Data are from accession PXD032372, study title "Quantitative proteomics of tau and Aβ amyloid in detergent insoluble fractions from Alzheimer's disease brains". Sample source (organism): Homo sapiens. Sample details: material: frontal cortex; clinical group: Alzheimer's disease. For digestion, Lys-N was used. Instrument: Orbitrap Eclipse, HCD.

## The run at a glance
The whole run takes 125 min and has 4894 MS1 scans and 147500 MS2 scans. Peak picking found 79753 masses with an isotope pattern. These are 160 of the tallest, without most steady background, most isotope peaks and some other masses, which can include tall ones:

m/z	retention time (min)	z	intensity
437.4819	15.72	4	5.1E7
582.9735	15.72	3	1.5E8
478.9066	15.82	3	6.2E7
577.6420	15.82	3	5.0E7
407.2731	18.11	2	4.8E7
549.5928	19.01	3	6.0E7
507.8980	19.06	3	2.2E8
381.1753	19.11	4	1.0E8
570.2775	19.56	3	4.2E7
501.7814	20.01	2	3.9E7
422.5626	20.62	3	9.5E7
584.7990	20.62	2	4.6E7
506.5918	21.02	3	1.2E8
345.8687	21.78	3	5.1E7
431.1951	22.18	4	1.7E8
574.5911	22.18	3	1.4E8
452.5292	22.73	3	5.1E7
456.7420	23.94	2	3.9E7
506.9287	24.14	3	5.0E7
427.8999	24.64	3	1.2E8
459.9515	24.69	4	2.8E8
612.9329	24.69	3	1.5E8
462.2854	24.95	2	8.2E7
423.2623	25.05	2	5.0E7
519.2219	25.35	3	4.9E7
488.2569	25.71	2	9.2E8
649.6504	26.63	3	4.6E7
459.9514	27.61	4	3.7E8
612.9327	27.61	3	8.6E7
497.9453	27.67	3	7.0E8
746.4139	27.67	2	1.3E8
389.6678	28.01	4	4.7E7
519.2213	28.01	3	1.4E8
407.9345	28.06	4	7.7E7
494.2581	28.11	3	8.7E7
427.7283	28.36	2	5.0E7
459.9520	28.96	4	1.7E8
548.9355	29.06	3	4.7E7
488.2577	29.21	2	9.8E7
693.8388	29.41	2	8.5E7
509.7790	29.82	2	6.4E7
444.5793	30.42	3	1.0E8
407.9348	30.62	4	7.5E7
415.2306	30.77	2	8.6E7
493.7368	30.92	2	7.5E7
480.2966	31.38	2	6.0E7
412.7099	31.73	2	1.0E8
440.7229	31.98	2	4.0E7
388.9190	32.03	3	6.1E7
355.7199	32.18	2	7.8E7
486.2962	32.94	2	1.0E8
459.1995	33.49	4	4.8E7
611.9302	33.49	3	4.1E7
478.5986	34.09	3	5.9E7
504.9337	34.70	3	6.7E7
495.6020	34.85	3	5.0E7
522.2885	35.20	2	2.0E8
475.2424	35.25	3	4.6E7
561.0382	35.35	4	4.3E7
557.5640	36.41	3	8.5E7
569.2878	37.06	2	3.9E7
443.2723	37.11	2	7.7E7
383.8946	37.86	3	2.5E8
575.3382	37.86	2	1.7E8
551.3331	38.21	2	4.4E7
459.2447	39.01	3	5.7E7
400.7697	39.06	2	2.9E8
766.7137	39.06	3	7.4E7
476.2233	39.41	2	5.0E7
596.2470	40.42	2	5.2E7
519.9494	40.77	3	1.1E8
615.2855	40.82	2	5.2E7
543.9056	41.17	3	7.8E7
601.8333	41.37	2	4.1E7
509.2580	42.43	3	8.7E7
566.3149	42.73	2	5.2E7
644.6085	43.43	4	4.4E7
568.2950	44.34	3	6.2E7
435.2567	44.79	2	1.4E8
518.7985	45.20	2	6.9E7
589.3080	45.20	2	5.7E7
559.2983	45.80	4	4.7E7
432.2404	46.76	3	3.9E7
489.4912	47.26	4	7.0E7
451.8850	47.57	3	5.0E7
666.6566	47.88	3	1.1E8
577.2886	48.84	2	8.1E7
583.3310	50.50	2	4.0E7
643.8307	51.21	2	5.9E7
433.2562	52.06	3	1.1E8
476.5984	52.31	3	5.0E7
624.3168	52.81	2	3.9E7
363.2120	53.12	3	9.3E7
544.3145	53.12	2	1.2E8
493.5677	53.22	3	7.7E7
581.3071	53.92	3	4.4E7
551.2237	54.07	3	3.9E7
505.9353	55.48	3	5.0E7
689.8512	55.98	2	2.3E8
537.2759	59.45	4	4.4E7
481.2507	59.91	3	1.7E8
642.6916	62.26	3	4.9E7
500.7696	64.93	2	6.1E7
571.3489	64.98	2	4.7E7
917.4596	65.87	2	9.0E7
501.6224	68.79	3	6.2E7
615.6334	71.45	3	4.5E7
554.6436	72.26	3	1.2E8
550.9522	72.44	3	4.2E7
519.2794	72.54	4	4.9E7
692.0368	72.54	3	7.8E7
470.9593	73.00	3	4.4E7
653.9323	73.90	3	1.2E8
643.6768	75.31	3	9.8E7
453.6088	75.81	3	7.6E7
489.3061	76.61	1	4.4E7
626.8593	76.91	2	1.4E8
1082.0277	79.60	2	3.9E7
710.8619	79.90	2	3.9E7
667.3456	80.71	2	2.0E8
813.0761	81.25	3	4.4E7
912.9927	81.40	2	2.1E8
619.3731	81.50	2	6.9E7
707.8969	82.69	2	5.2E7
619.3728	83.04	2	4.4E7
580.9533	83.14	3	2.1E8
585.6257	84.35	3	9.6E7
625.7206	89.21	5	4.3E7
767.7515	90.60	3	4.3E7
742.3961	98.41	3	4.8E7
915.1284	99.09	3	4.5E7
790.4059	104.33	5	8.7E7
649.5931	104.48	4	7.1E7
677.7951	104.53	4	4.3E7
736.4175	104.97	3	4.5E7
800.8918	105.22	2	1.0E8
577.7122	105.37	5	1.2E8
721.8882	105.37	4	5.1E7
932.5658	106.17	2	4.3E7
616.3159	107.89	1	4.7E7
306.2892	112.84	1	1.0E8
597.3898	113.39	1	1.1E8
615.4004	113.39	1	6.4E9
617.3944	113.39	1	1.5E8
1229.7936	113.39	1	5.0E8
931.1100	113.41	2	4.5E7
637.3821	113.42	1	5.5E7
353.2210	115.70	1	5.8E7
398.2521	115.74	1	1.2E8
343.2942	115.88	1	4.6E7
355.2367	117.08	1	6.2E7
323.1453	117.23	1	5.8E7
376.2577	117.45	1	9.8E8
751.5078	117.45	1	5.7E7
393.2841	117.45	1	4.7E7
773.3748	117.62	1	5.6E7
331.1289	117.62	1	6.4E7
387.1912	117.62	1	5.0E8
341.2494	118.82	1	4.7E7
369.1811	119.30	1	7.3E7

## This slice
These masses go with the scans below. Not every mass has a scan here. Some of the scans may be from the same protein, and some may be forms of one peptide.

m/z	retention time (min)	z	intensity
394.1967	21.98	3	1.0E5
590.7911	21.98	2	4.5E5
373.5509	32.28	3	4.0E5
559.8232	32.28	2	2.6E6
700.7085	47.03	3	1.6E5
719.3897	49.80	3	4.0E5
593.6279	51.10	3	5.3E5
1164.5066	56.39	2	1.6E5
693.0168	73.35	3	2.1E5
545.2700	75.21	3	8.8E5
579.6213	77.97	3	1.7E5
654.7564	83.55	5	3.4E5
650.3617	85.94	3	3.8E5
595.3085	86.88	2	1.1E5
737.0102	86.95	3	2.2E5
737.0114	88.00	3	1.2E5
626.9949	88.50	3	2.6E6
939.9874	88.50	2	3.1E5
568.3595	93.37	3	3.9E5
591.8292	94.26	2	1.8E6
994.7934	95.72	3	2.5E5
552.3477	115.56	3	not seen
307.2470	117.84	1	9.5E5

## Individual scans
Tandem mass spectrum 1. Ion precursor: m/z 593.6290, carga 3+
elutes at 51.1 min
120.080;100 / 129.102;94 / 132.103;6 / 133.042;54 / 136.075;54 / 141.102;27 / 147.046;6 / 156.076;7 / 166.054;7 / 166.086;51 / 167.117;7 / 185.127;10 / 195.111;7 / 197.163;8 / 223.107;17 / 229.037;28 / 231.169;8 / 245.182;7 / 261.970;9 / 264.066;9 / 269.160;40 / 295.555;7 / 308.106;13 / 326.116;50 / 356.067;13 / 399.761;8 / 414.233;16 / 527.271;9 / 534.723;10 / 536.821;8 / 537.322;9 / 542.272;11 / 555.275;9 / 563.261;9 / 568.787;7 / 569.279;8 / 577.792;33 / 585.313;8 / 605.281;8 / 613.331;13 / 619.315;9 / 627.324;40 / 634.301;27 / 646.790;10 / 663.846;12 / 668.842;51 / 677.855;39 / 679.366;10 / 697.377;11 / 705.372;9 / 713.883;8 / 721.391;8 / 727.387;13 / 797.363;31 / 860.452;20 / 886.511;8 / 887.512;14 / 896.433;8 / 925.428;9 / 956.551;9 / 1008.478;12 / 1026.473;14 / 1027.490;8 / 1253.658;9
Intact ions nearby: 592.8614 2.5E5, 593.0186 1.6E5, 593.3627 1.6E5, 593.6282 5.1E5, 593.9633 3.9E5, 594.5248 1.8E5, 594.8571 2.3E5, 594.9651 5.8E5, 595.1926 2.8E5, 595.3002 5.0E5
Best match: KVTPQREEGEVTVC(cam)F, strong, 90%
Fragment matches: 120.080 imm. F, 133.042 imm. C(cam), 668.842 b12-H2O++, 166.086 y1, 326.116 y2, 627.324 b11++, 269.160 b5-NH3++, 677.855 b12++, 577.792 b10++, 727.387 b13++, 308.106 y2-H2O, 1253.658 b11, 569.279 b10-NH3++, 568.787 b10-H2O++
Likely also present: KHNNC(cam)M(ox)ASHLTPAVYARLC(cam)D [z=4] - 563.261 y4, 634.301 y5, 797.363 y6, 896.433 y7

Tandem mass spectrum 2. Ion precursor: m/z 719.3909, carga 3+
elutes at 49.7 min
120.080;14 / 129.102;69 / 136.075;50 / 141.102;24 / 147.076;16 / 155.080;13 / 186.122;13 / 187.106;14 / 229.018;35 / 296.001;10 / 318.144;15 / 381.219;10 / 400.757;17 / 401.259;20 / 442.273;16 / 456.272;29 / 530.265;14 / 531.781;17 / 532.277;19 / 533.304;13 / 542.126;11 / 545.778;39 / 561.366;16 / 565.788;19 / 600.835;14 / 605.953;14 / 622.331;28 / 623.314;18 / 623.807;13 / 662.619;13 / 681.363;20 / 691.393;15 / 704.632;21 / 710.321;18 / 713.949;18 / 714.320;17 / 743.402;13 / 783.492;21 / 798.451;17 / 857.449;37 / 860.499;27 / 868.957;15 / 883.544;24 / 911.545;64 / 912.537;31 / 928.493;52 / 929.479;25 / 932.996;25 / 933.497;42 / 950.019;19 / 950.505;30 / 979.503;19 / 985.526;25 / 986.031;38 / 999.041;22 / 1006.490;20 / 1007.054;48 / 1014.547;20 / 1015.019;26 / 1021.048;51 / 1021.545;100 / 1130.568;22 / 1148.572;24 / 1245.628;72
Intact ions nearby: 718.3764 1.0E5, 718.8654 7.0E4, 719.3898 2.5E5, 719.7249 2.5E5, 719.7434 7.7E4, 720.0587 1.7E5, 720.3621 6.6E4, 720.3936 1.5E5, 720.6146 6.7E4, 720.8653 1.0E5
Best match: (cam)-KVRIQTQPGYANTLRDAAP, very weak, 35%; or K(cam)VRIQTQPGYANTLRDAAP, very weak, 35%
The fragments leave the site open.
Fragment matches, assuming the first: 1021.545 b18++ isotope, 1245.628 y12, 911.545 b7, 928.493 y9, 1021.048 b18++, 136.075 imm. Y, 986.031 y18++, 857.449 y8, 456.272 b7++, 985.526 b17++, 1148.572 y11, 883.544 a7, 1130.568 y11-H2O, 783.492 b6, 565.788 y11-H2O++, 950.019 b16++, 623.314 y12++, 318.144 internal-PGY, 187.106 y2, 743.402 y7, 186.122 b1, 533.304 b9++

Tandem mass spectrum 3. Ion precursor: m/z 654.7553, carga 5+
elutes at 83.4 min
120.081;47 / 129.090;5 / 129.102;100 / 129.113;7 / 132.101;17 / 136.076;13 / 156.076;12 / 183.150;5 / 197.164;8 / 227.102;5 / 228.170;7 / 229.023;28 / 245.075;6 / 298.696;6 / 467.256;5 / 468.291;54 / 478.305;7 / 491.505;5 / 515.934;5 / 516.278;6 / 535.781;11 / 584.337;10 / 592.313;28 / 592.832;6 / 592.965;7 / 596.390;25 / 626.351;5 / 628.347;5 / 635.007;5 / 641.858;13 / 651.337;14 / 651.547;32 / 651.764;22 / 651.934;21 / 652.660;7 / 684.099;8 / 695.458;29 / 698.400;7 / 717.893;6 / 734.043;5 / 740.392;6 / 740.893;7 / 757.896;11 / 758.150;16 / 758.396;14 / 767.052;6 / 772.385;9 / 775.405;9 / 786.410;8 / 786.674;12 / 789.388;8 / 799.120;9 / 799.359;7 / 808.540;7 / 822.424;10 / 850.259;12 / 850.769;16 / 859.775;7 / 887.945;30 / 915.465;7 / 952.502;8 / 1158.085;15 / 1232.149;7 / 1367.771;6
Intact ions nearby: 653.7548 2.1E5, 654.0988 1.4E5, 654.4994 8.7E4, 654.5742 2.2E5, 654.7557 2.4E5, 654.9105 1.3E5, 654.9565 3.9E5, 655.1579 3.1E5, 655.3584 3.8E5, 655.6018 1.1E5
Best match: KIAILHENFTTVKPEDAYEDFIVKPPVR, strong, 90%
Fragment matches: 468.291 y4, 120.081 imm. F, 887.945 y15++, 695.458 y6, 592.313 y15+++, 596.390 y5, 1158.085 b20++, 136.076 imm. Y, 822.424 y21+++, 584.337 b10++, 772.385 b20+++, 808.540 y7, 478.305 y8++, 129.113 imm. R, 1367.771 b12, 298.696 y5++, 734.043 b19+++, 635.007 y16+++, 626.351 b11-NH3++

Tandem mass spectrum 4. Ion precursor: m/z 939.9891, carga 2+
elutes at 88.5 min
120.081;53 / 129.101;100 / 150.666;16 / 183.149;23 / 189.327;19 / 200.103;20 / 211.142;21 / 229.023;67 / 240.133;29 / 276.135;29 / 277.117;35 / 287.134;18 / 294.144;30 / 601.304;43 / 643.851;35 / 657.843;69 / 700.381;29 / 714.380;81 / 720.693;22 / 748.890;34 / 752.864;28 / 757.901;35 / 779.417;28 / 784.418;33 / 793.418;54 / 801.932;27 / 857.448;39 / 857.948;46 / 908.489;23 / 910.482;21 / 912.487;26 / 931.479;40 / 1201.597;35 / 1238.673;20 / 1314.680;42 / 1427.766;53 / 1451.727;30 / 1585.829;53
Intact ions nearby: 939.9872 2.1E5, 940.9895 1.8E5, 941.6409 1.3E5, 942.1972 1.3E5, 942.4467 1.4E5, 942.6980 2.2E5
Best match: KEAVSQRLC(cam)ELLSAQF, strong, 90%
Fragment matches: 714.380 b12++, 657.843 b11++, 793.418 b14++, 1585.829 b14, 1427.766 b12, 120.081 imm. F, 857.948 b15++ isotope, 601.304 b10++, 1314.680 b11, 931.479 p-NH3++, 857.448 b15++, 1201.597 b10, 277.117 y2-NH3, 757.901 b13++, 748.890 b13-H2O++, 784.418 b14-H2O++, 294.144 y2, 1451.727 y12, 276.135 y2-H2O, 240.133 b2-H2O, 200.103 internal-AQ, 287.134 internal-SAQ

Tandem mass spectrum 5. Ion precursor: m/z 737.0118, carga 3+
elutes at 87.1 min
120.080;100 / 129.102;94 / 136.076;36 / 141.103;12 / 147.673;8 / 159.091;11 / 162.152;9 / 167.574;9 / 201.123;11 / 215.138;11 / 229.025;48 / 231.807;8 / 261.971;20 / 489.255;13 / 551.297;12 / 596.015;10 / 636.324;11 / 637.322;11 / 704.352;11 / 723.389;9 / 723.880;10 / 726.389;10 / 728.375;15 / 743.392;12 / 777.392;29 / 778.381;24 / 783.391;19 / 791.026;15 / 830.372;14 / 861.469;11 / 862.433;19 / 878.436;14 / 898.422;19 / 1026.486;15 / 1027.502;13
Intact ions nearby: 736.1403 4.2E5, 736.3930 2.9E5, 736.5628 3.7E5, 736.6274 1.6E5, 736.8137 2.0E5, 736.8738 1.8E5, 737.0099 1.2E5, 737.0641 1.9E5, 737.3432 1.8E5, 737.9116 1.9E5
Best match: KFFQPTEM(ox)ASQDFFQRW, strong, 90%
Fragment matches: 120.080 imm. F, 783.391 y5, 898.422 y6, 1026.486 y7, 878.436 b7, 489.255 y3, 551.297 b4, 636.324 y4, 159.091 imm. W

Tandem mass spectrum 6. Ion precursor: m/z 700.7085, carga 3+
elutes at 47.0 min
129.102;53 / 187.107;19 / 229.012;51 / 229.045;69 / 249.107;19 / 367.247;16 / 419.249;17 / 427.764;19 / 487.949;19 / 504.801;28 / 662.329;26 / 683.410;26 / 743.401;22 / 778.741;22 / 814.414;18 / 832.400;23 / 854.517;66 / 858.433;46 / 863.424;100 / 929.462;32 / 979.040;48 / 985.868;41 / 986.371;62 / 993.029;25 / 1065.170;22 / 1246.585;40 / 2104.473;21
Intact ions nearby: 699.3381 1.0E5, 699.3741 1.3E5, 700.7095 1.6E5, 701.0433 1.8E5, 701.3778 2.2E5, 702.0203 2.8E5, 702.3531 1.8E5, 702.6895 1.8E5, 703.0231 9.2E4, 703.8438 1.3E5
Best match: KVRIQTQPGYAN(deam)TLRDAAP, strong, 90%
Fragment matches: 854.517 b7, 858.433 y8, 1246.585 y12, 929.462 y9, 504.801 b9++, 993.029 b18++, 743.401 y7, 187.107 y2, 427.764 b7++, 419.249 b7-NH3++, 367.247 b3-NH3

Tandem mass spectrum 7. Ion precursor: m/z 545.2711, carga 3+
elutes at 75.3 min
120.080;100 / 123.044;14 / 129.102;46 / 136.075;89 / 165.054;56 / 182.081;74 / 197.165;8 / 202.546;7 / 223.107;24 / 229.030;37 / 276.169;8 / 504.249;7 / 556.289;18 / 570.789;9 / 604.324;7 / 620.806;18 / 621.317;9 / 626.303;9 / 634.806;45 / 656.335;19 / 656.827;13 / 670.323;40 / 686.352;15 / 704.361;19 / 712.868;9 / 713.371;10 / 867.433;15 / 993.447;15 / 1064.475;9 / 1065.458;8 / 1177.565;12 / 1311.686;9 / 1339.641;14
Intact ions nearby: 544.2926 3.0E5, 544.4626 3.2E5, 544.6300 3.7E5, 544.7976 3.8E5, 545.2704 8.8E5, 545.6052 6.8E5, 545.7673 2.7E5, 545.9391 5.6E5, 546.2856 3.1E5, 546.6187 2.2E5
Best match: KFAC(cam)FERTVEALY, strong, 90%
Fragment matches: 120.080 imm. F, 136.075 imm. Y, 182.081 y1, 634.806 b10++, 670.323 b11++, 1339.641 b11, 276.169 b2

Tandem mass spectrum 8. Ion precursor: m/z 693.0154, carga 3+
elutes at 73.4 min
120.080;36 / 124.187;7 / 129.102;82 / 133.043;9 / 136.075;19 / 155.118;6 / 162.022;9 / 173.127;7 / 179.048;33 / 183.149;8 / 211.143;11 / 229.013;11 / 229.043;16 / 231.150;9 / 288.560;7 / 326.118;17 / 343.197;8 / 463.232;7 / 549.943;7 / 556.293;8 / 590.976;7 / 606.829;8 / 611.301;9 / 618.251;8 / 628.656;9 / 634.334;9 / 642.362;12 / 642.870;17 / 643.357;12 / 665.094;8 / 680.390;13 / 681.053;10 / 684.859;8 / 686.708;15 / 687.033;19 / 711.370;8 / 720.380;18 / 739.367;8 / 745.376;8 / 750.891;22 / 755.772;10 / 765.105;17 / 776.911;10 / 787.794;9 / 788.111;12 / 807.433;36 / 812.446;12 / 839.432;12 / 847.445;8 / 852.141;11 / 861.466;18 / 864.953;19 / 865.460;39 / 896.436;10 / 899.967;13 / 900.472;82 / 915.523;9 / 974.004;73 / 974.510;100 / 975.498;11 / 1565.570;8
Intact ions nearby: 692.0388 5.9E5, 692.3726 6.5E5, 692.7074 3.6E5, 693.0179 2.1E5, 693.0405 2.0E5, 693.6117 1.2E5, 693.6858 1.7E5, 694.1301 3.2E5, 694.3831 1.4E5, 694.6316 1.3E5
Best match: KISNTAISISDHTALAQFC(cam), strong, 90%
Fragment matches: 120.080 imm. F, 179.048 y1, 720.380 b14++, 326.118 y2, 812.446 b16++, 776.911 b15++, 133.043 imm. C(cam), 634.334 b12++, 684.859 b13++, 711.370 b14-H2O++

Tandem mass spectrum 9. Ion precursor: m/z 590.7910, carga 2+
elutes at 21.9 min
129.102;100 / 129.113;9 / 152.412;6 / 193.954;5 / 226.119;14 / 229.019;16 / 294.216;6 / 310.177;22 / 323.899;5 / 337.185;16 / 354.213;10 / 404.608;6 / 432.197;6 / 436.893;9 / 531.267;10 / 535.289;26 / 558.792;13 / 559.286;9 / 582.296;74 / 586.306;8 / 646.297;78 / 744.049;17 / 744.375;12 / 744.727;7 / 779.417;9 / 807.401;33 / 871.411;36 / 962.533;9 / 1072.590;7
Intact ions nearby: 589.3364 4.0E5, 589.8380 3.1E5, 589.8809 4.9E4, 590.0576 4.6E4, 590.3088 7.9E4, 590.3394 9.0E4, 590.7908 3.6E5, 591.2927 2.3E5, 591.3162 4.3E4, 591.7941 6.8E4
Best match: RM(ox)QVDPQKY, very strong, 99%
Fragment matches: 646.297 b5, 582.296 b5-CH4SO, 871.411 b7, 535.289 y4, 310.177 y2, 558.792 p-CH4SO++, 354.213 internal-PQK, 531.267 b4, 129.113 a1, 432.197 b3

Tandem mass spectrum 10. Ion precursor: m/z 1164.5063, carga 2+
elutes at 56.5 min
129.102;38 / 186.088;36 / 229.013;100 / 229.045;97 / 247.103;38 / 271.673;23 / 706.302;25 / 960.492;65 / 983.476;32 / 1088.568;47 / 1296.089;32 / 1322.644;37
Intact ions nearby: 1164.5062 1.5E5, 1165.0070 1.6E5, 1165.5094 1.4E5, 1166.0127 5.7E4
Best match: KVSDVTSSGVQSFDEEEGEANN, weak, 60%
Fragment matches: 960.492 b10, 1088.568 b11, 247.103 y2, 1322.644 b13

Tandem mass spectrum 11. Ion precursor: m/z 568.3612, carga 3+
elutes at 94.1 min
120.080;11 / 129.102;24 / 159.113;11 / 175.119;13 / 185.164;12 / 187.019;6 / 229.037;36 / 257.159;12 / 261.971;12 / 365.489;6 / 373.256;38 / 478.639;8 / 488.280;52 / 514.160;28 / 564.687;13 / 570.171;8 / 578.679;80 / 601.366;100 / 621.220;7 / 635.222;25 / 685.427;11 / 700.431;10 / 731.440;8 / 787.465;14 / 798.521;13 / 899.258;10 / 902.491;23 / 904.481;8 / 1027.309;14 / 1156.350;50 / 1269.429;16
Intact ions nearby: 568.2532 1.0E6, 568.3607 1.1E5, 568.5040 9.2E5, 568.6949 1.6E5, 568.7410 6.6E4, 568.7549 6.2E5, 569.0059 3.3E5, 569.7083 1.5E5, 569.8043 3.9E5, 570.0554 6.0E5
Best match: none found

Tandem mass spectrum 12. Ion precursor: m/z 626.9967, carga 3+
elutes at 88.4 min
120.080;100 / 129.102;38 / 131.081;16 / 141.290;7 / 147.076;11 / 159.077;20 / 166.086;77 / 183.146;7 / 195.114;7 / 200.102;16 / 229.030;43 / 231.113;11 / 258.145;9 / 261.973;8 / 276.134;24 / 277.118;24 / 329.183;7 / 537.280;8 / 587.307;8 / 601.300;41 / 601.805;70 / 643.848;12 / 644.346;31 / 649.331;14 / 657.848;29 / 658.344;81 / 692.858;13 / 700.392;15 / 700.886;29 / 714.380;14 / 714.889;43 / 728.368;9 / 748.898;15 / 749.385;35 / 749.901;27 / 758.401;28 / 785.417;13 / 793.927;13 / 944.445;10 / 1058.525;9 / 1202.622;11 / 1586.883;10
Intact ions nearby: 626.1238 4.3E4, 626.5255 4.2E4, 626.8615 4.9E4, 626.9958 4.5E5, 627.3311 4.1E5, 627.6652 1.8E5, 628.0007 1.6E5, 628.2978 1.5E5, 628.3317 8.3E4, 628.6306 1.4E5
The same neutral mass as scan 4, at another charge and at about the same time. The peaks in common include that scan's b10++, b11++ and b12++.
Best match: KEAVSQRLC(cam)ELLSAQF, strong, 90%
Fragment matches: 120.080 imm. F, 166.086 y1, 601.300 b10++, 749.385 b13-NH3++, 657.848 b11++, 276.134 y2-H2O, 277.118 y2-NH3, 748.898 b13-H2O++, 714.380 b12++, 649.331 b11-NH3++, 258.145 b2, 329.183 b3

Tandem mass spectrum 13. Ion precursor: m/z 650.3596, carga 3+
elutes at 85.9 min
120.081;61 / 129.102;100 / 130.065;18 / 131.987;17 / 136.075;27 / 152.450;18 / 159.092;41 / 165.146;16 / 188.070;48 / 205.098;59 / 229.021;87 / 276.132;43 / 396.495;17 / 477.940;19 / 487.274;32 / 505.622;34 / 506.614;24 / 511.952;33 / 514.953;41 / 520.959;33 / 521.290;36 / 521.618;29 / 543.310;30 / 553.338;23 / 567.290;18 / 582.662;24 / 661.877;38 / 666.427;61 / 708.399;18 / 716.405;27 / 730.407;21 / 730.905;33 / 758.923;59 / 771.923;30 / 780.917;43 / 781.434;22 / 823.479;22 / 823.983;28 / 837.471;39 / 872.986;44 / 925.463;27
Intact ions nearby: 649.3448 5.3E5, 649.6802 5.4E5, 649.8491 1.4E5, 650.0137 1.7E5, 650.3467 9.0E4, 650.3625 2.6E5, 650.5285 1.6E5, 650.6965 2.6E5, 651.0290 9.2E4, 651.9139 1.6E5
Best match: (ac)-AARVLIIGSGGREHTLAW, strong, 90%
Fragment matches: 666.427 b6, 205.098 y1, 872.986 b17++, 276.132 y2, 159.092 imm. W, 837.471 b16++, 661.877 b13++, 730.905 b14++ isotope, 771.923 b15-H2O++, 553.338 b5, 730.407 b14++

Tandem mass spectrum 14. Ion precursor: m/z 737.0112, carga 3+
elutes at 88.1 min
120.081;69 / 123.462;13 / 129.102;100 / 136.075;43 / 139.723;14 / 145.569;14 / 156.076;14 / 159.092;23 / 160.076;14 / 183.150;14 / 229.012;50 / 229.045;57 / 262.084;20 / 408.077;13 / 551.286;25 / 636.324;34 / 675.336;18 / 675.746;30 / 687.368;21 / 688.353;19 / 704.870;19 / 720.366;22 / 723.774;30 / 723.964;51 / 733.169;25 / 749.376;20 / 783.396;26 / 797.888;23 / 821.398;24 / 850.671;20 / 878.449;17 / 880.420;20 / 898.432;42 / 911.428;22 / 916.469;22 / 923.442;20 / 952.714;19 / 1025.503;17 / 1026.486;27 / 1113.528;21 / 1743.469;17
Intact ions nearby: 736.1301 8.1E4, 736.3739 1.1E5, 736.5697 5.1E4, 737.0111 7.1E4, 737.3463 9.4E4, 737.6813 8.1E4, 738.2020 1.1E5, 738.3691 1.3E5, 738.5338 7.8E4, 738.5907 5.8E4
Same precursor as scan 5. The peaks in common include scan 5's b7, y4, y5, y6 and y7.
Best match: KFFQPTEM(ox)ASQDFFQRW, strong, 90%
Fragment matches: 120.081 imm. F, 898.432 y6, 636.324 y4, 1026.486 y7, 783.396 y5, 159.092 imm. W, 1113.528 y8, 880.420 y6-H2O, 878.449 b7, 1025.503 b8

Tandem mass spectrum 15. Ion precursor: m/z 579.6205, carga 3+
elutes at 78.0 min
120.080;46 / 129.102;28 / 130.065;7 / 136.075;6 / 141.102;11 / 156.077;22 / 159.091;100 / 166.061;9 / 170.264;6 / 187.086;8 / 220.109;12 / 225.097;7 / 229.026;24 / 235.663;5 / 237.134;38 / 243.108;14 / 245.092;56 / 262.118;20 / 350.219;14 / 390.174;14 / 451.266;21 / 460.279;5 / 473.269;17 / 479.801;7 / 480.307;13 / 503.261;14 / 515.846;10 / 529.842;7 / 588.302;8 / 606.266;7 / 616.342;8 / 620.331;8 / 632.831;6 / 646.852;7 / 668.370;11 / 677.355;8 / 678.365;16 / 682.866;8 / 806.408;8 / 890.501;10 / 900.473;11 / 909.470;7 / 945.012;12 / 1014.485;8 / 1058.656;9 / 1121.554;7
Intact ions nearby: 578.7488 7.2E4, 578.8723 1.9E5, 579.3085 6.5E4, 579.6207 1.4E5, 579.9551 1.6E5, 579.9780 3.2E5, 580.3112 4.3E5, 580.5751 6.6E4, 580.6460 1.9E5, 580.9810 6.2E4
Best match: KSTGVFQDEELLFSH, very strong, 99%
Fragment matches: 159.091 b3++, 120.080 imm. F, 237.134 b5++, 156.077 y1, 473.269 b5, 390.174 y3, 503.261 y4, 243.108 y2, 620.331 b6, 616.342 y5, 225.097 y2-H2O

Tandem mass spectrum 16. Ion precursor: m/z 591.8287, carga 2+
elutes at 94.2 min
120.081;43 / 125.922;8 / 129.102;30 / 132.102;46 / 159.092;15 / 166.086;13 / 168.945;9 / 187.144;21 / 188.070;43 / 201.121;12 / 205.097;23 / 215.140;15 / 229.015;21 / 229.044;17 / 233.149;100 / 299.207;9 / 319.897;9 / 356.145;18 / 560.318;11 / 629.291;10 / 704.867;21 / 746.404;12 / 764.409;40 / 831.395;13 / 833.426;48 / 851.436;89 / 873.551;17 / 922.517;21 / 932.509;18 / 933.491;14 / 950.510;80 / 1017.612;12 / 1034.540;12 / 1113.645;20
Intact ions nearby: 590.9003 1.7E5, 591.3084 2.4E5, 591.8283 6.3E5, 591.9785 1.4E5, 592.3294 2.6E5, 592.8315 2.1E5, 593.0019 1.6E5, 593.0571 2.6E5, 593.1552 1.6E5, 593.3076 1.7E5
Best match: KGIFNGFSVTL, very strong, 99%
Fragment matches: 233.149 y2, 851.436 b8, 950.510 b9, 833.426 b8-H2O, 132.102 y1, 120.081 imm. F, 764.409 b7, 205.097 internal-GF, 922.517 a9, 215.140 y2-H2O, 201.121 internal-VT, 560.318 b5, 299.207 b3

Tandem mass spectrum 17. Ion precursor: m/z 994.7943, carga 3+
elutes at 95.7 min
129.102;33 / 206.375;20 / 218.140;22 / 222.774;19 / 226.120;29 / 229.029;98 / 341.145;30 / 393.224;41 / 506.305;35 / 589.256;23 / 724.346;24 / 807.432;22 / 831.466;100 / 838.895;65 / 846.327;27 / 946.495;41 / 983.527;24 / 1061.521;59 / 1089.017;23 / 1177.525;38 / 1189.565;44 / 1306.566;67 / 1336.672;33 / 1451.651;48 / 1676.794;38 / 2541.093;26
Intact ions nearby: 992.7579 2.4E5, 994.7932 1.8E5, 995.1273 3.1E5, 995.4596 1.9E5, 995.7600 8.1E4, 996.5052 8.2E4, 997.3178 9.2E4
Best match: KDAAAEYDELAEPQDFQDDPDIIAFR, strong, 90%
Fragment matches: 831.466 y7, 1306.566 b12, 838.895 y14++, 1061.521 y9, 1451.651 y12, 1189.565 y10, 393.224 y3, 946.495 y8, 1177.525 b11, 1676.794 y14, 506.305 y4, 1336.672 y11, 341.145 internal-PQD, 226.120 b2-H2O

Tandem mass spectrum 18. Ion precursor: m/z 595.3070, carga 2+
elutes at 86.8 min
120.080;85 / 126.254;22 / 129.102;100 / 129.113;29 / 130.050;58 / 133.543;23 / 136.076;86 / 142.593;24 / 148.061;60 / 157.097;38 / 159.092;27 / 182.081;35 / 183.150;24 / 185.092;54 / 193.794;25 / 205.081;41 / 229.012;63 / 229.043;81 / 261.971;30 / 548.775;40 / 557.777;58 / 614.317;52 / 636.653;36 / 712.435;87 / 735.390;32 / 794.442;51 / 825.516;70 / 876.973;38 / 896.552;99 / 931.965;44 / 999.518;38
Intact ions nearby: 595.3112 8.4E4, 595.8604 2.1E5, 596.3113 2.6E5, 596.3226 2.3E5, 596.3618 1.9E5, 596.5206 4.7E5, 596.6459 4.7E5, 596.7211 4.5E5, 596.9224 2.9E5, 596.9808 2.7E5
Best match: none found

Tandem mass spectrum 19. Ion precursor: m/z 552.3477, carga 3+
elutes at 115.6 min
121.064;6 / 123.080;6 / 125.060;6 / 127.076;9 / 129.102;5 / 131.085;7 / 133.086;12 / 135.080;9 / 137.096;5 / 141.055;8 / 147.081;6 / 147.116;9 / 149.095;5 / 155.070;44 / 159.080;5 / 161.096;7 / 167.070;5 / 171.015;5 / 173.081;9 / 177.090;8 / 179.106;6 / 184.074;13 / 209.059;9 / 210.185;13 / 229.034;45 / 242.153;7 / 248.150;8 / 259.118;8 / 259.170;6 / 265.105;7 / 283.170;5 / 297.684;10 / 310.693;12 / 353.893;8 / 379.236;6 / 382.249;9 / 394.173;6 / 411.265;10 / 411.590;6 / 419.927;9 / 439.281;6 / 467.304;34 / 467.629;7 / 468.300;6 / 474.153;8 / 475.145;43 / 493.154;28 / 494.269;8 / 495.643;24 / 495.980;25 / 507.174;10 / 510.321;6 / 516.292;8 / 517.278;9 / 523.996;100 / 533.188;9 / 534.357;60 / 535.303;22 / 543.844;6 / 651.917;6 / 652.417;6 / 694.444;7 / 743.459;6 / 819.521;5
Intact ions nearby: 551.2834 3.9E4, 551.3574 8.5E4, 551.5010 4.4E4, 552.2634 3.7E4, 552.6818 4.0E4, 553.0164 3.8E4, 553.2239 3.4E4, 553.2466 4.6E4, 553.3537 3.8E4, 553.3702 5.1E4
Best match: no reliable match

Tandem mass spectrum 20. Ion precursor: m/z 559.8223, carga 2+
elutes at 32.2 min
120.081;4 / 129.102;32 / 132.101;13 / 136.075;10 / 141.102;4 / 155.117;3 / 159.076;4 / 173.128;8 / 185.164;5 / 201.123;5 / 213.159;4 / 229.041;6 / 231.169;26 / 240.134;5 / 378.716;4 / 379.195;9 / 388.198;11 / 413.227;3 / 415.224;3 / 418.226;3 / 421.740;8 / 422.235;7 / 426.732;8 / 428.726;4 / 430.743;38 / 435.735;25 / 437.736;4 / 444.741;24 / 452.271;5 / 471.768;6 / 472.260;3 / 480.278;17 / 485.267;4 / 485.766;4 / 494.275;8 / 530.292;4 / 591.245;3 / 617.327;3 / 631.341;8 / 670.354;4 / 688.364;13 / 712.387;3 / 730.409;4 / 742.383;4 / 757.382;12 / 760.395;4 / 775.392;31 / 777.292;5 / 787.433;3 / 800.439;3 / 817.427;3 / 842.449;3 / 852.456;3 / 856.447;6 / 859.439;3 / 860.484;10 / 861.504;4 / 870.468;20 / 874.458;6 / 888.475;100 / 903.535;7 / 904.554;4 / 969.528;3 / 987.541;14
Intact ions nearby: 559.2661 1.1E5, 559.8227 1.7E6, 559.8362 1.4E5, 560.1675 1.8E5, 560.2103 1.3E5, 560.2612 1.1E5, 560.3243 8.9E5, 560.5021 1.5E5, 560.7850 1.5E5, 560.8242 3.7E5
Best match: KEKGSSASLVL, very strong, 99%
Fragment matches: 888.475 b9, 775.392 b8, 231.169 y2, 435.735 b9-H2O++, 444.741 b9++, 870.468 b9-H2O, 987.541 b10, 132.101 y1, 688.364 b7, 757.382 b8-H2O, 388.198 b8++, 860.484 a9, 379.195 b8-H2O++, 173.128 internal-SL-CO, 494.275 b10++, 201.123 internal-SL, 240.134 b2-H2O, 530.292 b5, 213.159 y2-H2O, 485.766 b10-NH3++, 670.354 b7-H2O, 861.504 y9, 485.267 b10-H2O++, 159.076 internal-SA, 617.327 b6, 969.528 b10-H2O

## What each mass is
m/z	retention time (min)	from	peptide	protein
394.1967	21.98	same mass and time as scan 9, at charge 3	RM(ox)QVDPQKY	SLC25A3
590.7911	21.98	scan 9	RM(ox)QVDPQKY	SLC25A3
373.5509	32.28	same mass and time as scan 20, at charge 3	KEKGSSASLVL	SLC25A3
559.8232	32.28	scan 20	KEKGSSASLVL	SLC25A3
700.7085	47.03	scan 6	KVRIQTQPGYAN(deam)TLRDAAP	SLC25A3
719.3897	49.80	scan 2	(cam)-KVRIQTQPGYANTLRDAAP (only a guess)	SLC25A3, if the peptide is right
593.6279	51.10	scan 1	KVTPQREEGEVTVC(cam)F	DCTN4
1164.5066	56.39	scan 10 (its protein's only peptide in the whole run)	KVSDVTSSGVQSFDEEEGEANN (uncertain)	FAM131B, if the peptide is right (rests on one peptide)
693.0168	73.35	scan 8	KISNTAISISDHTALAQFC(cam)	GART
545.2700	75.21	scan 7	KFAC(cam)FERTVEALY	SLC25A3
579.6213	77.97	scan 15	KSTGVFQDEELLFSH	WASHC2A (or a close relative)
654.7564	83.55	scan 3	KIAILHENFTTVKPEDAYEDFIVKPPVR	DYNC1LI2
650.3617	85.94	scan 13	(ac)-AARVLIIGSGGREHTLAW	GART
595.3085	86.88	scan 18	unassigned	-
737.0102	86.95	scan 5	KFFQPTEM(ox)ASQDFFQRW	AP2A2
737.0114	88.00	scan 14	KFFQPTEM(ox)ASQDFFQRW	AP2A2
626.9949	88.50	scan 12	KEAVSQRLC(cam)ELLSAQF	AP2A2
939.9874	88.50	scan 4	KEAVSQRLC(cam)ELLSAQF	AP2A2
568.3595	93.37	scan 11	unassigned	-
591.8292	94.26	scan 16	KGIFNGFSVTL	SLC25A3
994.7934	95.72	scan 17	KDAAAEYDELAEPQDFQDDPDIIAFR	DCTN4
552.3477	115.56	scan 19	unassigned	-
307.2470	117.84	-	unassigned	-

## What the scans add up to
- Scans 1 and 17: 2 peptides of Dynactin subunit 4 (DCTN4, Q9UJW0). These scans cover residues 370-395 and 405-419 of its 460 residues.
- Scans 4, 5, 12 and 14: 2 peptides of AP-2 complex subunit alpha-2 (AP2A2, O94973). These scans cover residues 825-841 and 924-939 of its 939 residues.
- Scans 6, 7, 9, 16 and 20: 5 peptides of Solute carrier family 25 member 3 (SLC25A3, Q00325). These scans cover residues 92-111, 187-205, 234-246 and 293-303 of its 362 residues. Scan 2 may belong here too.
- Scans 8 and 13: 2 peptides of Trifunctional purine biosynthetic protein adenosine-3 (GART, P22102). These scans cover residues 2-19 and 44-62 of its 1010 residues.